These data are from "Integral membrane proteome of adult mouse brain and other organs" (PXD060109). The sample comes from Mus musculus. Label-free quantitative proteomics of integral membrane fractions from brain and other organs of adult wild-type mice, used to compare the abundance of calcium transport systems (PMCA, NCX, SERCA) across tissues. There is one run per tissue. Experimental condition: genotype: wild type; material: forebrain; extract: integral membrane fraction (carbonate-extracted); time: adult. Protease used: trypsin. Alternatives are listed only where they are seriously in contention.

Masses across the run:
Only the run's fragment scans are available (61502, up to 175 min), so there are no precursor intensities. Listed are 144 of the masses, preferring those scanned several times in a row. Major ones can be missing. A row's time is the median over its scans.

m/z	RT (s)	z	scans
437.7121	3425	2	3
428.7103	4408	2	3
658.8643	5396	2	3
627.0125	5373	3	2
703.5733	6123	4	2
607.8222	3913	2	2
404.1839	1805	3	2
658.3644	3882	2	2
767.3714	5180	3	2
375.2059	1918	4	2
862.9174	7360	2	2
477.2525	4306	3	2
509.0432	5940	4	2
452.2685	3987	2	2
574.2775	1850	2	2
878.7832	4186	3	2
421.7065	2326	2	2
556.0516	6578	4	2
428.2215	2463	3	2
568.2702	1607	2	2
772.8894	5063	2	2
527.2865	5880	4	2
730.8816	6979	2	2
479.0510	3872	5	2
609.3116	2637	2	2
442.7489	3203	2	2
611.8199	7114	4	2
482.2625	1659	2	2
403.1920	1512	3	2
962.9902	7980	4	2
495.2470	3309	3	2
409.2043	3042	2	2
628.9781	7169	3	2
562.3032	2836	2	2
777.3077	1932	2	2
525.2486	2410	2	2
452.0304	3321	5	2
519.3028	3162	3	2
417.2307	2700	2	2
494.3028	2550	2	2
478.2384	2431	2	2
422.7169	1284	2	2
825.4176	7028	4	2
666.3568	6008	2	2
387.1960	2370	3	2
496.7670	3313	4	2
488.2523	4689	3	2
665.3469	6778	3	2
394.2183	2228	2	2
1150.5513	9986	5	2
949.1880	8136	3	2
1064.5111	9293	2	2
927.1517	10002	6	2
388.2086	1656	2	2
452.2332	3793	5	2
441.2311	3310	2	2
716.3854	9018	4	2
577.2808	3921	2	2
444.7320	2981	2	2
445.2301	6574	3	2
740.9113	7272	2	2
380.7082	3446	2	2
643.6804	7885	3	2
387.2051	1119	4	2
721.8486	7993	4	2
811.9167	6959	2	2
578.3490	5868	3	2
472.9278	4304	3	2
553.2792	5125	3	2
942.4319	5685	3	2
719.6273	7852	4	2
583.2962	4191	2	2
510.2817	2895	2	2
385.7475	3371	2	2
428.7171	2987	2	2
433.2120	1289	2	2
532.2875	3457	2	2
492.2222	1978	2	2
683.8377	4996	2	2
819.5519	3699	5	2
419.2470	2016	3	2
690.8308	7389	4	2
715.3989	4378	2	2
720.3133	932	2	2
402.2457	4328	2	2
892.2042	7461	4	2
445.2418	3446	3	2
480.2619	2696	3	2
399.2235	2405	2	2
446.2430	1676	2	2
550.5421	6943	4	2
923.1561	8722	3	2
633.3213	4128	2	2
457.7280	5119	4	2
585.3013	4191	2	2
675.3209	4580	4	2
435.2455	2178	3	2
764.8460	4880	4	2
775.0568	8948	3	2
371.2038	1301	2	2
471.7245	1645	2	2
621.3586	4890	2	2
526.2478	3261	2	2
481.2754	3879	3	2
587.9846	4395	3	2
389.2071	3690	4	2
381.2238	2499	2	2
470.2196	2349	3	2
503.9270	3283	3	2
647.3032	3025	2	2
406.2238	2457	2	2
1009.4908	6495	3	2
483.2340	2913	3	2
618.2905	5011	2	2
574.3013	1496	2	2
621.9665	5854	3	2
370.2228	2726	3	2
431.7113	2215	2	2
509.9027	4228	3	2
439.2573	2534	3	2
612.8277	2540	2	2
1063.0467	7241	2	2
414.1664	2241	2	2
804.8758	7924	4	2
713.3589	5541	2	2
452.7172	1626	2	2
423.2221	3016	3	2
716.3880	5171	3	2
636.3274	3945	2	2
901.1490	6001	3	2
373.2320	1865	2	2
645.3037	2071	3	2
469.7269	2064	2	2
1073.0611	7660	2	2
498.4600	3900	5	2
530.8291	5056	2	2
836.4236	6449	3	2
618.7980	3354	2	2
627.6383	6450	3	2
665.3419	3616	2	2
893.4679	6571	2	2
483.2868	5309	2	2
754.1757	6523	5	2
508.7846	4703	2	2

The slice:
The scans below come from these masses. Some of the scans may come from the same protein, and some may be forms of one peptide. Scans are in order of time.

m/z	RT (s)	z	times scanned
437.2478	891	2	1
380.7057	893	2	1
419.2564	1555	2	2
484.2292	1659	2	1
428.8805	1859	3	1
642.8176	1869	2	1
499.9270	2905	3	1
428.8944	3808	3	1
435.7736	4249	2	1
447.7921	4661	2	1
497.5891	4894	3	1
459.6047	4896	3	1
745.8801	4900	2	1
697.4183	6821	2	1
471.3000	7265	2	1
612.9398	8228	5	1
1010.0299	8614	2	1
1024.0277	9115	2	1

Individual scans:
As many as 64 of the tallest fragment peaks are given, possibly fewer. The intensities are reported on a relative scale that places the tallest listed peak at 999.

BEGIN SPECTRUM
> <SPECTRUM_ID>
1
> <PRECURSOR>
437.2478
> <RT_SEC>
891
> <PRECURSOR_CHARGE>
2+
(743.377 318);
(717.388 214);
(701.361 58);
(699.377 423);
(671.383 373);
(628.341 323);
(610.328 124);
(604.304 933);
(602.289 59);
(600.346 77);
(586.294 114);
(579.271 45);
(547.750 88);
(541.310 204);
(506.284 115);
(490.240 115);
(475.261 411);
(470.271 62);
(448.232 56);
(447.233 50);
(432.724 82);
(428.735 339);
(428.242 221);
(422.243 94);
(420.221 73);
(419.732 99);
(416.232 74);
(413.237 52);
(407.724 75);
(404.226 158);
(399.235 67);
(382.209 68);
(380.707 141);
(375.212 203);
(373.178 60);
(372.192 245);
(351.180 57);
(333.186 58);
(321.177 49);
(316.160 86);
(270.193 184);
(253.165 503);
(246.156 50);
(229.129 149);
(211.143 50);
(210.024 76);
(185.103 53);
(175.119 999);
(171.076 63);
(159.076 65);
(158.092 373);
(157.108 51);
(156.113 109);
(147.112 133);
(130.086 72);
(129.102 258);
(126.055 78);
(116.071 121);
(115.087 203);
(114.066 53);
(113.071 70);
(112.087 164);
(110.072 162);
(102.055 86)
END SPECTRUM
Best hit: LREAASAR [confident]
Identified fragments: y1 +R at 175.12 | y2 +A at 246.16 | y3 +S at 333.19 | y4 +A at 404.23 | y5 +A at 475.26 | y6 +E at 604.30 | y7 2+ +R at 380.71 | b2 +LR at 270.19 | b3 +E at 399.24 | b4 +A at 470.27 | b5 +A at 541.31 | b6 +S at 628.34 | b7 +A at 699.38 | y1-H2O at 157.11 | y1-NH3 at 158.09 | y2-NH3 at 229.13 | y3-NH3 at 316.16 | y6-H2O at 586.29 | y7-NH3 at 743.38 | y7-NH3 2+ at 372.19 | b2-NH3 at 253.17 | b3-NH3 at 382.21 | b6-H2O at 610.33 | a6 at 600.35 | a7 at 671.38 | p-H2O 2+ at 428.24 | p-NH3 2+ at 428.74 | AS internal at 159.08 | imm(E) at 102.06 | imm(R-NH3) at 112.09

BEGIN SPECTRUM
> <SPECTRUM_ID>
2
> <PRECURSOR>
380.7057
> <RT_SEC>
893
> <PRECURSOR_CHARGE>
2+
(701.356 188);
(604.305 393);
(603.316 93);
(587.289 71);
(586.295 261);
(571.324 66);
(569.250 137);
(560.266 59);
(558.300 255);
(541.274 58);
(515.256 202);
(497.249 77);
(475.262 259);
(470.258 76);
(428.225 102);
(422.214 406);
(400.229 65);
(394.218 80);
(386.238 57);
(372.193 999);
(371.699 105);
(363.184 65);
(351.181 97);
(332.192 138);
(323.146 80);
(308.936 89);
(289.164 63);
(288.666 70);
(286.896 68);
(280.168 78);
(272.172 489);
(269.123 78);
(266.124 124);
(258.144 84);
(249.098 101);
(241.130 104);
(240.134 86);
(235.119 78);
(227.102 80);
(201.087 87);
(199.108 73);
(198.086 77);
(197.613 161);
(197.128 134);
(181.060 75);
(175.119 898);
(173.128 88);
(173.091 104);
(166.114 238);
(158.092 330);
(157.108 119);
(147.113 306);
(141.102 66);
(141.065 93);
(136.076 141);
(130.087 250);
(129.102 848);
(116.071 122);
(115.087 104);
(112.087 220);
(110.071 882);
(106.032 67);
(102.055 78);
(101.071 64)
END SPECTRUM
Compared with scan 1, the neutral mass is about 113.08 Da lighter. The peaks in common include that scan's y1, y5 and y6. Shifted by that mass: scan 1's b5 to 428.23 (b4 here), b6 to 515.26 (b5 here), b7 to 586.30 (b6 here).
Best hit: REAASAR [confident]
Identified fragments: y1 +R at 175.12 | y5 at 475.26 | y6 +E at 604.31 | b4 at 428.23 | b5 +S at 515.26 | b6 +A at 586.30 | y1-H2O at 157.11 | y1-NH3 at 158.09 | b2-NH3 at 269.12 | b5-H2O at 497.25 | a4 at 400.23 | a6 at 558.30 | p-H2O 2+ at 371.70 | p-NH3 2+ at 372.19 | imm(E) at 102.06 | imm(R-NH3) at 112.09

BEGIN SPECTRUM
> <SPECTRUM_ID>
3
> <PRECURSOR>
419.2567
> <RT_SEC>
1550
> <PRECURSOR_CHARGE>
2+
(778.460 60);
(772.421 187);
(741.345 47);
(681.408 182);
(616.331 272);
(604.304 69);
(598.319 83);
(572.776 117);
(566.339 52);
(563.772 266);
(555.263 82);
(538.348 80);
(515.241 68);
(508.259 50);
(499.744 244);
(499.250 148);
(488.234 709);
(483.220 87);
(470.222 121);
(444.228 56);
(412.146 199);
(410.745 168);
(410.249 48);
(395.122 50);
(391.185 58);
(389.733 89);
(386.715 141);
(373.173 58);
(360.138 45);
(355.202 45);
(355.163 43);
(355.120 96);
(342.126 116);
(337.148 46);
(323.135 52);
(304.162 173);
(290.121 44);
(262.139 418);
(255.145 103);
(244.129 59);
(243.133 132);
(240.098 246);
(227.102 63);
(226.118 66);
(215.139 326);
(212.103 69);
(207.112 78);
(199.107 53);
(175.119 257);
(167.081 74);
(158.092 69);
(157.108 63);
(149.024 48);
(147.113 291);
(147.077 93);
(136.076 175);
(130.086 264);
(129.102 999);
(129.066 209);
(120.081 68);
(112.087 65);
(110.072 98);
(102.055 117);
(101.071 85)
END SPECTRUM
Best hit: RPVNVPR [likely]
Identified fragments: y1 +R at 175.12 | y6 at 681.41 | b5 at 566.34 | y1-H2O at 157.11 | y1-NH3 at 158.09 | y2-NH3 at 255.15 | a5 at 538.35 | p-H2O 2+ at 410.25 | p-NH3 2+ at 410.75 | imm(R-NH3) at 112.09
Probably co-isolated: IEQDGVKPEDK/3 at m/z 419.88, with y1 at 147.11 | b2 at 243.13 | y2 at 262.14 | y3 at 391.19 | y4 at 488.23 | y5 at 616.33 | y7 at 772.42

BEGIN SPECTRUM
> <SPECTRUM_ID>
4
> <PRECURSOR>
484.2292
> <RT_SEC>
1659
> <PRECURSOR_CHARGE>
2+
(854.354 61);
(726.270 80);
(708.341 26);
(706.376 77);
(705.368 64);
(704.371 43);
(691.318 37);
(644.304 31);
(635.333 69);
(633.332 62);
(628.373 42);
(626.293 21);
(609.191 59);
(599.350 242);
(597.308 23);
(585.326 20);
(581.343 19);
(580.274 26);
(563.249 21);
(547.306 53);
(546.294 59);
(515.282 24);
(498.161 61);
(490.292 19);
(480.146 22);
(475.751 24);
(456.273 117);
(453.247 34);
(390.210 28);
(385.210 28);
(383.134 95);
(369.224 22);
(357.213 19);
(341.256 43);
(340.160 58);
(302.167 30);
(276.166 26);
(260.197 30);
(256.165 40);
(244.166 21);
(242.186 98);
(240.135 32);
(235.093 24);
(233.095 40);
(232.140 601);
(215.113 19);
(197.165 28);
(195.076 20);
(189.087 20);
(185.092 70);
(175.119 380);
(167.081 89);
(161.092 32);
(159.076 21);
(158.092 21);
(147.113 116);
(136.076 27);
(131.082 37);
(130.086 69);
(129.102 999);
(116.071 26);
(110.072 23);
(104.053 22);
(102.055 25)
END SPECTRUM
Best hit: IKVEDC(triox)GR [probable]
Identified fragments: y1 +R at 175.12 | y2 +G at 232.14 | y3 +C(triox) at 383.13 | y4 +D at 498.16 | y6 +VE at 726.27 | b2 +IK at 242.19 | b3 +V at 341.26 | b5 +ED at 585.33 | y1-NH3 at 158.09 | y2-NH3 at 215.11 | y4-H2O at 480.15 | y5-H2O at 609.19 | KVE internal at 357.21 | imm(E) at 102.06

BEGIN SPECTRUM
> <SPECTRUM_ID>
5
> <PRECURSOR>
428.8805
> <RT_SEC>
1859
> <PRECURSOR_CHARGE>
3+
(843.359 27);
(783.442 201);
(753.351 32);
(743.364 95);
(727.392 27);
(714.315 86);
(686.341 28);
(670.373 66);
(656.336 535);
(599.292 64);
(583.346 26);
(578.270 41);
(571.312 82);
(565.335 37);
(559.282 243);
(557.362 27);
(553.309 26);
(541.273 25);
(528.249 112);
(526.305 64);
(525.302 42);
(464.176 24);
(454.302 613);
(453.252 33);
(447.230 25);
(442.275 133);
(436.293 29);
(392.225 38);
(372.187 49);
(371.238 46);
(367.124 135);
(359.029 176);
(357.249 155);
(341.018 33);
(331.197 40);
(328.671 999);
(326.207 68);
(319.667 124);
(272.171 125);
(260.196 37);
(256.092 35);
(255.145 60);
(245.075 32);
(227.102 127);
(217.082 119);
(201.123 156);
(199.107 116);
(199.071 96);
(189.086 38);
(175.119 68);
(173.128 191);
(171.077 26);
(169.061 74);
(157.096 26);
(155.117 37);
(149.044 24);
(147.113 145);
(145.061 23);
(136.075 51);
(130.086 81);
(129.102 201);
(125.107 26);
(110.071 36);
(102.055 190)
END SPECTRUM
Best hit: ARGDAGADEAVPR [probable]
Identified fragments: y1 +R at 175.12 | y2 +P at 272.17 | y3 +V at 371.24 | y4 +A at 442.28 | y5 +E at 571.31 | y6 +D at 686.34 | b6 at 528.25 | b7 +A at 599.29 | b8 +D at 714.32 | b9 +E at 843.36 | y2-NH3 at 255.15 | y5-H2O at 553.31 | imm(E) at 102.06
Probably co-isolated: EGSEPPLK/2 at m/z 428.72, with y1 at 147.11 | y2 at 260.20 | y3 at 357.25 | y4 at 454.30 | y5 at 583.35 | y6 at 670.37 | y7 at 727.39

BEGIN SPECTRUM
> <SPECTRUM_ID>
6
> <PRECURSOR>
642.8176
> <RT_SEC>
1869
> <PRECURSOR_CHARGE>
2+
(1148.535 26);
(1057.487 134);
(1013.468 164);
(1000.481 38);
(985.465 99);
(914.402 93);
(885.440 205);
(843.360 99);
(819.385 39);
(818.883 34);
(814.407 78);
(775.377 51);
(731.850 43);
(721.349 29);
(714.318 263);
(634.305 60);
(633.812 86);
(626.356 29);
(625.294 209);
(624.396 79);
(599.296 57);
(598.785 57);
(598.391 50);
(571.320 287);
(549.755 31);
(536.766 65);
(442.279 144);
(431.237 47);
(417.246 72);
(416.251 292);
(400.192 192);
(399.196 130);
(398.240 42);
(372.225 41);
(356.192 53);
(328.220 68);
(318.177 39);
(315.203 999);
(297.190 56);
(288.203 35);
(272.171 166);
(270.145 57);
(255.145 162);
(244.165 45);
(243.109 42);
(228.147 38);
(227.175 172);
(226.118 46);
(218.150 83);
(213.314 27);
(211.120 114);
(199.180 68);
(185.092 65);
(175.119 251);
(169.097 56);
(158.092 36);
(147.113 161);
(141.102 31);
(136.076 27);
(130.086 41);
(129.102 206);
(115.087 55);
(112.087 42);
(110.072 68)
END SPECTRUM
Same neutral mass as scan 5, at another charge and at about the same time. Shared peaks include that scan's b7, b8, b9, y1, y2, y4 and y5.
Best hit: ARGDAGADEAVPR [confident]
Identified fragments: y1 +R at 175.12 | y2 +P at 272.17 | y4 +AV at 442.28 | y5 +E at 571.32 | y8 +GAD at 814.41 | y9 +A at 885.44 | y10 +D at 1000.48 | y11 +G at 1057.49 | b2 +AR at 228.15 | b4 +GD at 400.19 | b7 +AGA at 599.30 | b8 +D at 714.32 | b9 +E at 843.36 | b10 +A at 914.40 | b11 +V at 1013.47 | y1-NH3 at 158.09 | y2-NH3 at 255.15 | y8-NH3 2+ at 399.20 | y12-NH3 2+ at 598.79 | b2-NH3 at 211.12 | a11 at 985.47 | p-H2O 2+ at 633.81 | p-NH3 2+ at 634.31 | imm(R-NH3) at 112.09

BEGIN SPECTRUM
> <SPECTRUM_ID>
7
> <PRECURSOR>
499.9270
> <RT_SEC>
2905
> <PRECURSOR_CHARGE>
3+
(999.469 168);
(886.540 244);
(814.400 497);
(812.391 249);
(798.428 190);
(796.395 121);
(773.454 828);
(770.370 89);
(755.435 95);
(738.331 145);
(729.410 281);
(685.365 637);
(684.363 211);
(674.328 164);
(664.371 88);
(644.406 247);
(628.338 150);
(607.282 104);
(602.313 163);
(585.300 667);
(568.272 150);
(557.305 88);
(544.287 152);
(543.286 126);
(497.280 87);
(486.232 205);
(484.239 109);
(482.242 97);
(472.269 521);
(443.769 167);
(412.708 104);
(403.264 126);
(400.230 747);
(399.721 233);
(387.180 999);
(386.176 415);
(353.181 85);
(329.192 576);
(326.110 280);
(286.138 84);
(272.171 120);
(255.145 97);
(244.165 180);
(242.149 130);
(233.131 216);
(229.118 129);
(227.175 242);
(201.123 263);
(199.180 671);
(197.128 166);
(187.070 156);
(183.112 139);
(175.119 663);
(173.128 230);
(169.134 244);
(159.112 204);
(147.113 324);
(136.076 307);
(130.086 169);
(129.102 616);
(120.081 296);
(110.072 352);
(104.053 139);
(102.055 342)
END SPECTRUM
Best hit: KNN(deam)GAVVEGEVAGPR [likely]; else KN(deam)NGAVVEGEVAGPR [unlikely]
These differ only in where the modification sits.
Identified fragments for the first candidate: y1 +R at 175.12 | y2 +P at 272.17 | y3 +G at 329.19 | y4 +A at 400.23 | y6 +EV at 628.34 | y7 +G at 685.37 | y8 +E at 814.40 | b5 at 486.23 | b6 +V at 585.30 | b7 +V at 684.36 | b10 +EGE at 999.47 | y2-NH3 at 255.15 | b6-NH3 at 568.27 | b8-NH3 at 796.40 | a6 at 557.31 | VEG internal at 286.14 | imm(E) at 102.06

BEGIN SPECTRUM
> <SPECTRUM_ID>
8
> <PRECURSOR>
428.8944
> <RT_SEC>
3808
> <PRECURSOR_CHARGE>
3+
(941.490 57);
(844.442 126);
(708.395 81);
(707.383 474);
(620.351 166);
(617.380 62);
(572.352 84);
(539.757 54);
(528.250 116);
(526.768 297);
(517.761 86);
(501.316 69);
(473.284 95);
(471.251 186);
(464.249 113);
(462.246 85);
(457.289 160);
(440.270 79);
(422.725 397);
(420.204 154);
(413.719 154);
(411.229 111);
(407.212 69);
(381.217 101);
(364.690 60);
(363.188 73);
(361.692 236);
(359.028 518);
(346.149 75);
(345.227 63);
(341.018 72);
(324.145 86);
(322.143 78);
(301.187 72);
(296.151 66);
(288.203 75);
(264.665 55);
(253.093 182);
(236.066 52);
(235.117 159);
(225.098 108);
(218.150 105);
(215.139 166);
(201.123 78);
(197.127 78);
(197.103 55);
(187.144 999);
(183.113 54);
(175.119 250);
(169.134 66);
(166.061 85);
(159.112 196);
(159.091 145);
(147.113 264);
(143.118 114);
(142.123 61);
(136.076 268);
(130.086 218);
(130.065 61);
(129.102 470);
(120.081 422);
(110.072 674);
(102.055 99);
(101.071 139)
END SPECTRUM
Best hit: TIEPHSFQGLR [confident]
Identified fragments: y1 +R at 175.12 | y2 +L at 288.20 | y3 +G at 345.23 | y4 +Q at 473.28 | y5 +F at 620.35 | y6 +S at 707.38 | y7 +H at 844.44 | y7 2+ at 422.73 | y8 +P at 941.49 | y8 2+ at 471.25 | b2 +TI at 215.14 | y7-H2O 2+ at 413.72 | y8-H2O 2+ at 462.25 | y9-H2O 2+ at 526.77 | b2-H2O at 197.13 | a2 at 187.14 | HS-CO internal at 197.10 | HS internal at 225.10 | PH internal at 235.12 | imm(Q) at 101.07 | imm(E) at 102.06 | imm(H) at 110.07 | imm(F) at 120.08

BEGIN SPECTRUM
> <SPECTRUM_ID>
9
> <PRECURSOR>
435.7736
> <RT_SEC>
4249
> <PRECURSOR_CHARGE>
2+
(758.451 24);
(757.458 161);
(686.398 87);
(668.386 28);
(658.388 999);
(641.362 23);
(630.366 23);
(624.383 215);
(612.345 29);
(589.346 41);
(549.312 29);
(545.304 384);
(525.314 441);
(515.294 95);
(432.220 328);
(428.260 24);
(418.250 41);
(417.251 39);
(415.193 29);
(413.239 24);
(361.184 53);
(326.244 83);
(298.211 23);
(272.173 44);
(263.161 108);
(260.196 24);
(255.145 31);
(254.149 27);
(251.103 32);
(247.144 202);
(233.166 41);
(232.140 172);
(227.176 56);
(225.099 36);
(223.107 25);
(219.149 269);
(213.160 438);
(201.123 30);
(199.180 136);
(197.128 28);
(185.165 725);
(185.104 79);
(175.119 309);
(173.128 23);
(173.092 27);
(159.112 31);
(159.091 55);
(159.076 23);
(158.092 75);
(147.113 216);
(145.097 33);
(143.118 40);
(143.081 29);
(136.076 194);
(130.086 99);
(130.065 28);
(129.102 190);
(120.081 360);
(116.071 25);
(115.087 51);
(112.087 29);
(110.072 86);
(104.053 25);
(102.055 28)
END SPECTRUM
Best hit: IVLLAEGR [confident]
Identified fragments: y1 +R at 175.12 | y2 +G at 232.14 | y3 +E at 361.18 | y4 +A at 432.22 | y5 +L at 545.30 | y6 +L at 658.39 | y7 +V at 757.46 | b2 +IV at 213.16 | b3 +L at 326.24 | y1-NH3 at 158.09 | y4-NH3 at 415.19 | y6-NH3 at 641.36 | a2 at 185.17 | LL-CO internal at 199.18 | LL internal at 227.18 | LLA internal at 298.21 | imm(E) at 102.06 | imm(R-NH3) at 112.09

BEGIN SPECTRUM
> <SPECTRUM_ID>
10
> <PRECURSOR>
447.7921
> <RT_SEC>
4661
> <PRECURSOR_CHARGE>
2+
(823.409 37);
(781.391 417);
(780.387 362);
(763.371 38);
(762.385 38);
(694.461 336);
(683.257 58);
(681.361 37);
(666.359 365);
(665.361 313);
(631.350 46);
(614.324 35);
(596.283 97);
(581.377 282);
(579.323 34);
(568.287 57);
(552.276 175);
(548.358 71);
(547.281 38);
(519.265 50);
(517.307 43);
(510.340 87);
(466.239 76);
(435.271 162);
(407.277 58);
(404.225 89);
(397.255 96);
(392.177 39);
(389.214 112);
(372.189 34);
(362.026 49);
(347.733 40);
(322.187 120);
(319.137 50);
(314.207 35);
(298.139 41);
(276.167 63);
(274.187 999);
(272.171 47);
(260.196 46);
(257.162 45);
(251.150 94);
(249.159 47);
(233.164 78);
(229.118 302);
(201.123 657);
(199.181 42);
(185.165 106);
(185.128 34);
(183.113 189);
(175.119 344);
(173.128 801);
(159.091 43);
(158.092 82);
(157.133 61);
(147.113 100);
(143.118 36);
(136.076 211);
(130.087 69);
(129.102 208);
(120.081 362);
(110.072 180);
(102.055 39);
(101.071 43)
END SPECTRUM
Best hit: SLIALHLK [confident]
Identified fragments: y1 +K at 147.11 | y2 +L at 260.20 | y3 +H at 397.26 | y4 +L at 510.34 | y5 +A at 581.38 | y6 +I at 694.46 | y6 2+ at 347.73 | b2 +SL at 201.12 | b3 +I at 314.21 | y1-H2O at 129.10 | y1-NH3 at 130.09 | b2-H2O at 183.11 | a2 at 173.13 | ALH internal at 322.19 | IALH internal at 435.27 | imm(H) at 110.07
Probably co-isolated: IDLYDVR/2 at m/z 447.24, with y1 at 175.12 | b2 at 229.12 | y2 at 274.19 | y3 at 389.21 | y4 at 552.28 | y5 at 665.36 | y6 at 780.39

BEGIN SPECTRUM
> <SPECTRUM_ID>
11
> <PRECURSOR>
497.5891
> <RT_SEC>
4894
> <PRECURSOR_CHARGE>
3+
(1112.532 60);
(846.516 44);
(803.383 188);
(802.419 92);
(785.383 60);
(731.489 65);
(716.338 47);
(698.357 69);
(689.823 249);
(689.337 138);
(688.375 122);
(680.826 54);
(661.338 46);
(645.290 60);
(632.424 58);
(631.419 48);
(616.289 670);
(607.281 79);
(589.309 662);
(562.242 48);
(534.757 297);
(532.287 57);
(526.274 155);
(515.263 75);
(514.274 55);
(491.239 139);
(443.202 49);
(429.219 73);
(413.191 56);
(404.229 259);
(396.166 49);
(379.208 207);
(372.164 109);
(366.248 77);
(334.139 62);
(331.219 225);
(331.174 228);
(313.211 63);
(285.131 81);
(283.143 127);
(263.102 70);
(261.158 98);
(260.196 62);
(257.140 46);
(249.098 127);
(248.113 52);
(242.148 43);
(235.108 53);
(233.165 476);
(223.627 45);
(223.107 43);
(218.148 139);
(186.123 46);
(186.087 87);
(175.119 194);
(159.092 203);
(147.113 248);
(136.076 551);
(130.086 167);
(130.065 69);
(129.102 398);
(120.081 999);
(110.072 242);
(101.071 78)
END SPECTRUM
Best hit: IQHFYNVGQWAK [confident]
Identified fragments: y1 +K at 147.11 | y2 +A at 218.15 | y3 +W at 404.23 | y4 +Q at 532.29 | y5 +G at 589.31 | y6 +V at 688.38 | y7 +N at 802.42 | b2 +IQ at 242.15 | b3 +H at 379.21 | b4 +F at 526.27 | b5 +Y at 689.34 | b6 +N at 803.38 | y1-H2O at 129.10 | y1-NH3 at 130.09 | y4-H2O at 514.27 | y4-NH3 at 515.26 | y11-NH3 2+ at 680.83 | b6-H2O at 785.38 | GQ internal at 186.09 | GQW internal at 372.16 | QHF internal at 413.19 | GQWA internal at 443.20 | HFYN internal at 562.24 | imm(Q) at 101.07 | imm(H) at 110.07 | imm(F) at 120.08 | imm(Y) at 136.08 | imm(W) at 159.09

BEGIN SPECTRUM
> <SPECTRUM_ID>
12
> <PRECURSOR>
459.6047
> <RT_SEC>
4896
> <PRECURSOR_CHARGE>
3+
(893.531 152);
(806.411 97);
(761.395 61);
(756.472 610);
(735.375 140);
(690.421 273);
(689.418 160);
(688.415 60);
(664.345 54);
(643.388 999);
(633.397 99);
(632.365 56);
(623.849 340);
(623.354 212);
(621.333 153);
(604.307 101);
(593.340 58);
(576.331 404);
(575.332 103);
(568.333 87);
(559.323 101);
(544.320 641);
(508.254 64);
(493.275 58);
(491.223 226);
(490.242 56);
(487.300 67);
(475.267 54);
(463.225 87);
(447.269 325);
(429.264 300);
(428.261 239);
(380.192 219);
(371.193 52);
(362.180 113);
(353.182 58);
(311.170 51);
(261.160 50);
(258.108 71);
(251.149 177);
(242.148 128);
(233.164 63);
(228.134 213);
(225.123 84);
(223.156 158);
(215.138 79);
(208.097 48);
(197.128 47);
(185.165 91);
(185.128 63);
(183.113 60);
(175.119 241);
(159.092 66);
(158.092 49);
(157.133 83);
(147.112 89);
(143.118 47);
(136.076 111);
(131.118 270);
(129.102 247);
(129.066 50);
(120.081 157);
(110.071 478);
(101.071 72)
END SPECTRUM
Best hit: LQELHIVGAQLR [confident]
Identified fragments: y1 +R at 175.12 | y4 +AQL at 487.30 | y5 +G at 544.32 | y6 +V at 643.39 | y7 +I at 756.47 | y8 +H at 893.53 | y8 2+ at 447.27 | y10 2+ +EL at 568.33 | y11 2+ +Q at 632.37 | b2 +LQ at 242.15 | b3 +E at 371.19 | b5 +LH at 621.33 | b5 2+ at 311.17 | y1-NH3 at 158.09 | y10-H2O 2+ at 559.32 | y11-H2O 2+ at 623.35 | y11-NH3 2+ at 623.85 | b2-NH3 at 225.12 | b3-H2O at 353.18 | b5-NH3 at 604.31 | b11-NH3 2+ at 593.34 | LH-CO internal at 223.16 | LH internal at 251.15 | QE internal at 258.11 | ELH-H2O internal at 362.18 | ELH internal at 380.19 | ELHI internal at 493.28 | QELH internal at 508.25 | imm(Q) at 101.07 | imm(H) at 110.07
Probably co-isolated: AGVIFPVGR/2 at m/z 458.27, with b2 at 129.07 | b3 at 228.13 | y4 at 428.26 | y5 at 575.33 | y6 at 688.42

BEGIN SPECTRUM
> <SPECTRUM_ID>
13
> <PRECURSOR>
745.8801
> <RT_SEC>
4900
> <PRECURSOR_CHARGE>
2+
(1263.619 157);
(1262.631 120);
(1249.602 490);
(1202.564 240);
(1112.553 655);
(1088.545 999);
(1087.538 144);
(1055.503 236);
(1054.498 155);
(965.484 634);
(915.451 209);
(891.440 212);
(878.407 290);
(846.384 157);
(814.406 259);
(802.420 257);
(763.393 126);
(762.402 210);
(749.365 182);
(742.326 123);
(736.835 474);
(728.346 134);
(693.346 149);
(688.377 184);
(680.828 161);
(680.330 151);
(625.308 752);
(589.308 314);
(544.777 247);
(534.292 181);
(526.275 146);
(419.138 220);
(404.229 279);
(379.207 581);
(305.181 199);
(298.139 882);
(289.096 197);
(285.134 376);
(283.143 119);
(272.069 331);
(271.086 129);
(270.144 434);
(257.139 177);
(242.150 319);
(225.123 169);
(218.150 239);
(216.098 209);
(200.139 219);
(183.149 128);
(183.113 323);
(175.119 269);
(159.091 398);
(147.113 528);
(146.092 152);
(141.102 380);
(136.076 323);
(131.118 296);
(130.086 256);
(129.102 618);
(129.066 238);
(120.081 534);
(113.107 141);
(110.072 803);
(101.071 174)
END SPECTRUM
Same neutral mass as scan 11, at another charge and at about the same time. The peaks in common include that scan's b3, b4, y1, y2, y3, y5, y6 and y7.
Best hit: IQHFYNVGQWAK [confident]
Identified fragments: y1 +K at 147.11 | y2 +A at 218.15 | y3 +W at 404.23 | y5 +GQ at 589.31 | y6 +V at 688.38 | y7 +N at 802.42 | y8 +Y at 965.48 | y9 +F at 1112.55 | y10 +H at 1249.60 | y10 2+ at 625.31 | b2 +IQ at 242.15 | b3 +H at 379.21 | b4 +F at 526.28 | b9 at 1087.54 | y1-H2O at 129.10 | y1-NH3 at 130.09 | y2-H2O at 200.14 | y11-NH3 2+ at 680.83 | b2-NH3 at 225.12 | HF-CO internal at 257.14 | HF internal at 285.13 | imm(Q) at 101.07 | imm(H) at 110.07 | imm(F) at 120.08 | imm(Y) at 136.08 | imm(W) at 159.09
Probably co-isolated: QC(cam)FYEDITQGTK/2 at m/z 745.34, with b2 at 289.10 | y3 at 305.18 | y7 at 762.40 | y8 at 891.44 | y9 at 1054.50

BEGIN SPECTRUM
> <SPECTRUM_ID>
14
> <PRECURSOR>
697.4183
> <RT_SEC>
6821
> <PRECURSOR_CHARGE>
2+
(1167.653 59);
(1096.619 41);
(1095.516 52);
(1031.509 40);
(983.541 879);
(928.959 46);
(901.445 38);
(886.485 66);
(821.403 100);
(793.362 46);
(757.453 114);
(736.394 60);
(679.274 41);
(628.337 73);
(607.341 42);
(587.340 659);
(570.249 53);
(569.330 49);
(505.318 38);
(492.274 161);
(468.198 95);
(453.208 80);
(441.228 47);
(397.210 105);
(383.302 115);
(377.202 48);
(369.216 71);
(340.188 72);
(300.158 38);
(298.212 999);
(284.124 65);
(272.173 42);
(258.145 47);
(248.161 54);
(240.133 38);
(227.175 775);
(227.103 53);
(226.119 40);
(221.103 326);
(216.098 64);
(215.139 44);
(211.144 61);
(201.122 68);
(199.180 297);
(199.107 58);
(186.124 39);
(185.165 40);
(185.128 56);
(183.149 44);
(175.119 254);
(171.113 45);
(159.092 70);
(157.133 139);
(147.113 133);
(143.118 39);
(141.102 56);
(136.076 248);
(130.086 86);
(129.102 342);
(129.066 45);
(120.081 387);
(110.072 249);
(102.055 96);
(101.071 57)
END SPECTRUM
Best hit: LLAIPEGIPIETK [confident]
Identified fragments: y1 +K at 147.11 | y2 +T at 248.16 | y3 +E at 377.20 | y5 +PI at 587.34 | y8 +EGI at 886.49 | y9 +P at 983.54 | y9 2+ at 492.27 | y10 +I at 1096.62 | y11 +A at 1167.65 | b2 +LL at 227.18 | b3 +A at 298.21 | y1-H2O at 129.10 | y1-NH3 at 130.09 | y5-H2O at 569.33 | a2 at 199.18 | GI-CO internal at 143.12 | LA-CO internal at 157.13 | GI internal at 171.11 | IP-CO internal at 183.15 | LA internal at 185.13 | PE-CO internal at 199.11 | IP internal at 211.14 | PE internal at 227.10 | PEG internal at 284.12 | EGI internal at 300.16 | IPE internal at 340.19 | IPEG internal at 397.21 | PEGIPI internal at 607.34 | imm(E) at 102.06

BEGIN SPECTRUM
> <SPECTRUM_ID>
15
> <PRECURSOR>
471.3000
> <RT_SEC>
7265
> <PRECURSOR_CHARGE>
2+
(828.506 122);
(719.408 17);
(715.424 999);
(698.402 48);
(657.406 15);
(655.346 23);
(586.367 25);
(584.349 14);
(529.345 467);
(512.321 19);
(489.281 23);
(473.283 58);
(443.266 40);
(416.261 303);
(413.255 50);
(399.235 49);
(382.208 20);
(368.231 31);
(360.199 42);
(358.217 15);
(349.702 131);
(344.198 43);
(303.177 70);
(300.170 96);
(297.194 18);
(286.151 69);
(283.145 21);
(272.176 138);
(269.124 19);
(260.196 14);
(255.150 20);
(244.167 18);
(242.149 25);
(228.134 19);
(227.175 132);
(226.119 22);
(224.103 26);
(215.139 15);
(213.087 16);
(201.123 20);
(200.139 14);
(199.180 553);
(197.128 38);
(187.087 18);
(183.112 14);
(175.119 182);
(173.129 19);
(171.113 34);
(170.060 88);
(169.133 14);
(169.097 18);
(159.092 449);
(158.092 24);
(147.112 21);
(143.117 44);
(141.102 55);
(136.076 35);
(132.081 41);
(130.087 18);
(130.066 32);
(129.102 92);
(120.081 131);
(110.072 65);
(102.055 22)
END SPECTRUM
Best hit: LLWLLQR [confident]
Identified fragments: y1 +R at 175.12 | y2 +Q at 303.18 | y3 +L at 416.26 | y4 +L at 529.35 | y5 +W at 715.42 | y5 2+ at 358.22 | y6 +L at 828.51 | b2 +LL at 227.18 | b3 +W at 413.26 | y1-NH3 at 158.09 | y2-NH3 at 286.15 | y3-NH3 at 399.24 | y4-NH3 at 512.32 | y5-NH3 at 698.40 | y5-NH3 2+ at 349.70 | a2 at 199.18 | LQ internal at 242.15 | LW-CO internal at 272.18 | LW internal at 300.17 | imm(W) at 159.09

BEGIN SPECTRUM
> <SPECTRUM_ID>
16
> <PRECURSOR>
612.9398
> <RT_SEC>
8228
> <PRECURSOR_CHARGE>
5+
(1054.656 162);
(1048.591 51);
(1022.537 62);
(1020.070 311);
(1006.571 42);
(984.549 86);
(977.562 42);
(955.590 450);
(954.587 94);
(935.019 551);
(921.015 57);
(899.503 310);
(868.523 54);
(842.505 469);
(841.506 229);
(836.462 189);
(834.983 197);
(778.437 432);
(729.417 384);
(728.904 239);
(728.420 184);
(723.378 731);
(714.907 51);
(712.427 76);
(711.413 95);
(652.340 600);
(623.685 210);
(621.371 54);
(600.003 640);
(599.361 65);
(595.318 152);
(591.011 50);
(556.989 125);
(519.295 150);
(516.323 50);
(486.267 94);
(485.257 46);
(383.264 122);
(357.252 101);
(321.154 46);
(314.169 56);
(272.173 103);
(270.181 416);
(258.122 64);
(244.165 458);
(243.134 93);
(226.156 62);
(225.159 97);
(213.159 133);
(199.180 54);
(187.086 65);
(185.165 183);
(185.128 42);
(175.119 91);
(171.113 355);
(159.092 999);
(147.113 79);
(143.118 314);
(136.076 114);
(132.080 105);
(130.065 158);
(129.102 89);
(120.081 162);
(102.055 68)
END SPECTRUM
Best hit: SRPLPVHVREEGVVLEAVAWLAGGTVYR [probable]
Identified fragments: y1 +R at 175.12 | y5 at 595.32 | y6 +G at 652.34 | y7 +A at 723.38 | y8 +L at 836.46 | y9 +W at 1022.54 | b13 2+ at 728.90 | b13 3+ at 486.27 | b14 2+ +V at 778.44 | b14 3+ at 519.30 | b15 2+ +L at 834.98 | b15 3+ at 556.99 | b16 2+ +E at 899.50 | b16 3+ at 600.00 | b17 2+ +A at 935.02 | b17 3+ at 623.69 | b18 2+ +V at 984.55 | b19 2+ +A at 1020.07 | y2-NH3 at 321.15 | LA internal at 185.13 | VL-CO internal at 185.17 | VL internal at 213.16 | LE internal at 243.13 | AW internal at 258.12 | LEA internal at 314.17 | imm(E) at 102.06 | imm(Y) at 136.08 | imm(W) at 159.09
Probably co-isolated: GIVLLEELLPK/2 at m/z 612.38, with y1 at 147.11 | b2 at 171.11 | y2 at 244.17 | b3 at 270.18 | b4 at 383.26 | y6 at 728.42 | y7 at 841.51 | y8 at 954.59

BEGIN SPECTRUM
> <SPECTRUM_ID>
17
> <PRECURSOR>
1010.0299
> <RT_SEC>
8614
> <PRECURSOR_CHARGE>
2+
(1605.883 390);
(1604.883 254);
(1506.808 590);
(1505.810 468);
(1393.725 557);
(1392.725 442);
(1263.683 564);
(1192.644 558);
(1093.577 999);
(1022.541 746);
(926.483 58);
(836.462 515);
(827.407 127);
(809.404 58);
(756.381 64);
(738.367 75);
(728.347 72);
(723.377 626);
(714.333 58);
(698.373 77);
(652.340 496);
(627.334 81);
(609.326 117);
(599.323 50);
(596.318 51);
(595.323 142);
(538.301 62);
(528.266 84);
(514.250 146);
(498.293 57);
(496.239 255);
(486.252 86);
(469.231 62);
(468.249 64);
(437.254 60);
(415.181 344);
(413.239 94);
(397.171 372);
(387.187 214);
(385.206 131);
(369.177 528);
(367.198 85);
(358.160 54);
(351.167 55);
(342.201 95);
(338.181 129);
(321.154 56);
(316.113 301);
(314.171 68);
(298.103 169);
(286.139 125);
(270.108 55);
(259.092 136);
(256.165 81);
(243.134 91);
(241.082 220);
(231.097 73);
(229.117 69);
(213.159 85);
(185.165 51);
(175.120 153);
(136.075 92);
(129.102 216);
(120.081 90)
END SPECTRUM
Compared with scan 16, this peptide measures about 1041.62 Da lighter. The peaks in common include that scan's y1, y5, y6, y7, y8 and y9.
Best hit: EEGVVLEAVAWLAGGTVYR [confident]
Identified fragments: y1 +R at 175.12 | y2 +Y at 338.18 | y3 +V at 437.25 | y4 +T at 538.30 | y5 +G at 595.32 | y6 +G at 652.34 | y7 +A at 723.38 | y8 +L at 836.46 | y9 +W at 1022.54 | y10 +A at 1093.58 | y11 +V at 1192.64 | y12 +A at 1263.68 | y13 +E at 1392.73 | y14 +L at 1505.81 | y15 +V at 1604.88 | b2 +EE at 259.09 | b3 +G at 316.11 | b4 +V at 415.18 | b5 +V at 514.25 | b6 +L at 627.33 | b7 +E at 756.38 | b8 +A at 827.41 | b9 +V at 926.48 | y2-NH3 at 321.15 | b2-H2O at 241.08 | b3-H2O at 298.10 | b4-H2O at 397.17 | b5-H2O at 496.24 | b6-H2O at 609.33 | b7-H2O at 738.37 | b8-H2O at 809.40 | a2 at 231.10 | a4 at 387.19 | a5 at 486.25 | VL-CO internal at 185.17 | VL internal at 213.16 | LE internal at 243.13 | GVV internal at 256.17 | EGV internal at 286.14 | LEA internal at 314.17 | VLE internal at 342.20 | EGVV internal at 385.21 | VLEA internal at 413.24 | imm(Y) at 136.08 | y13 iso1 at 1393.73 | y14 iso1 at 1506.81 | y15 iso1 at 1605.88

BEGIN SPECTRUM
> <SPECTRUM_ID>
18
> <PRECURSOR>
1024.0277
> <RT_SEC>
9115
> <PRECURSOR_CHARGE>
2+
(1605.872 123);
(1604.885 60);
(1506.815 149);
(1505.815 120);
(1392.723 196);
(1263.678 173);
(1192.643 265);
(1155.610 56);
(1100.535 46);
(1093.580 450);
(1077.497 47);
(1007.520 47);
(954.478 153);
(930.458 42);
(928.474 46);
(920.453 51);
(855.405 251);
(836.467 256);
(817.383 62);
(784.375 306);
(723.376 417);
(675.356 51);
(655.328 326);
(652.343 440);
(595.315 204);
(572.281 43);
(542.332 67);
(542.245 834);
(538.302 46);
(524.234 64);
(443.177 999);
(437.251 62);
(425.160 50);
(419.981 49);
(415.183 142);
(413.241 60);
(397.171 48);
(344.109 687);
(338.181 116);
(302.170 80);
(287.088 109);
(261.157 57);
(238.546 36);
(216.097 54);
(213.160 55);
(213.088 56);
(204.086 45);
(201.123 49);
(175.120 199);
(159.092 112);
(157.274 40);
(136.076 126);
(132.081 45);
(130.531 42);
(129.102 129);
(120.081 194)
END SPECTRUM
Against scan 17, this peptide measures about 28.00 Da heavier. Recurring here: that scan's y7, y8, y10, y11, y12, y13, y14 and y15. Moved by the same mass: scan 17's b2 to 287.09, b3 to 344.11, b4 to 443.18, b5 to 542.25, b6 to 655.33.
Best hit: (fo)-EEGVVLEAVAWLAGGTVYR [probable]
Identified fragments: y1 +R at 175.12 | y2 +Y at 338.18 | y3 +V at 437.25 | y4 +T at 538.30 | y5 +G at 595.32 | y6 +G at 652.34 | y7 +A at 723.38 | y8 +L at 836.47 | y10 +AW at 1093.58 | y11 +V at 1192.64 | y12 +A at 1263.68 | y13 +E at 1392.72 | y14 +L at 1505.82 | y15 +V at 1604.89 | b2 +(fo)-EE at 287.09 | b3 +G at 344.11 | b4 +V at 443.18 | b5 +V at 542.25 | b6 +L at 655.33 | b7 +E at 784.38 | b8 +A at 855.41 | b9 +V at 954.48 | b4-H2O at 425.16 | b5-H2O at 524.23 | b10-H2O at 1007.52 | a4 at 415.18 | TV internal at 201.12 | VL internal at 213.16 | GGT internal at 216.10 | VLEA internal at 413.24 | imm(Y) at 136.08 | imm(W) at 159.09 | y14 iso1 at 1506.82

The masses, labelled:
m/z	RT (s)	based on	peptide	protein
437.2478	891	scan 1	LREAASAR	Igsf8
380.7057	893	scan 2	REAASAR	Igsf8
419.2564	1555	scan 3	RPVNVPR (uncertain)	Frrs1l, if the peptide is right
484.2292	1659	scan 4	IKVEDC(triox)GR	Frrs1l
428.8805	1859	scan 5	ARGDAGADEAVPR	Frrs1l
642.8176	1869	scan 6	ARGDAGADEAVPR	Frrs1l
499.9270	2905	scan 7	KNN(deam)GAVVEGEVAGPR (site uncertain)	Lingo2
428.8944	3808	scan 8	TIEPHSFQGLR	Lingo2
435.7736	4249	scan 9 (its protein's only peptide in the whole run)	IVLLAEGR	Ahcyl2 (rests on one peptide)
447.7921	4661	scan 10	SLIALHLK	Lingo2
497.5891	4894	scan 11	IQHFYNVGQWAK	Frrs1l
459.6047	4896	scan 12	LQELHIVGAQLR	Lingo2
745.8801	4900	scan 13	IQHFYNVGQWAK	Frrs1l
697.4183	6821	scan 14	LLAIPEGIPIETK	Lingo2
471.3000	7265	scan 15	LLWLLQR	Lingo2
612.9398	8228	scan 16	SRPLPVHVREEGVVLEAVAWLAGGTVYR	Igsf8
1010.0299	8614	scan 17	EEGVVLEAVAWLAGGTVYR	Igsf8
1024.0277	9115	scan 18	(fo)-EEGVVLEAVAWLAGGTVYR	Igsf8

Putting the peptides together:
- Scans 1, 2, 16, 17 and 18: 4 peptides of Immunoglobulin superfamily member 8 (Igsf8, Q8R366). These scans cover residues 417-452 of its 611 residues.
- Scans 4, 5, 6, 11 and 13: 3 peptides of DOMON domain-containing protein FRRS1L (Frrs1l, B1AXV0). These scans cover residues 46-58, 95-102 and 172-183 of its 293 residues. Scan 3 may belong here too.
- Scans 7, 8, 10, 12, 14 and 15: 6 peptides of Leucine-rich repeat and immunoglobulin-like domain-containing nogo receptor-interacting protein 2 (Lingo2, Q3URE9). These scans cover residues 48-60, 202-209, 299-321, 363-369 and 585-599 of its 606 residues.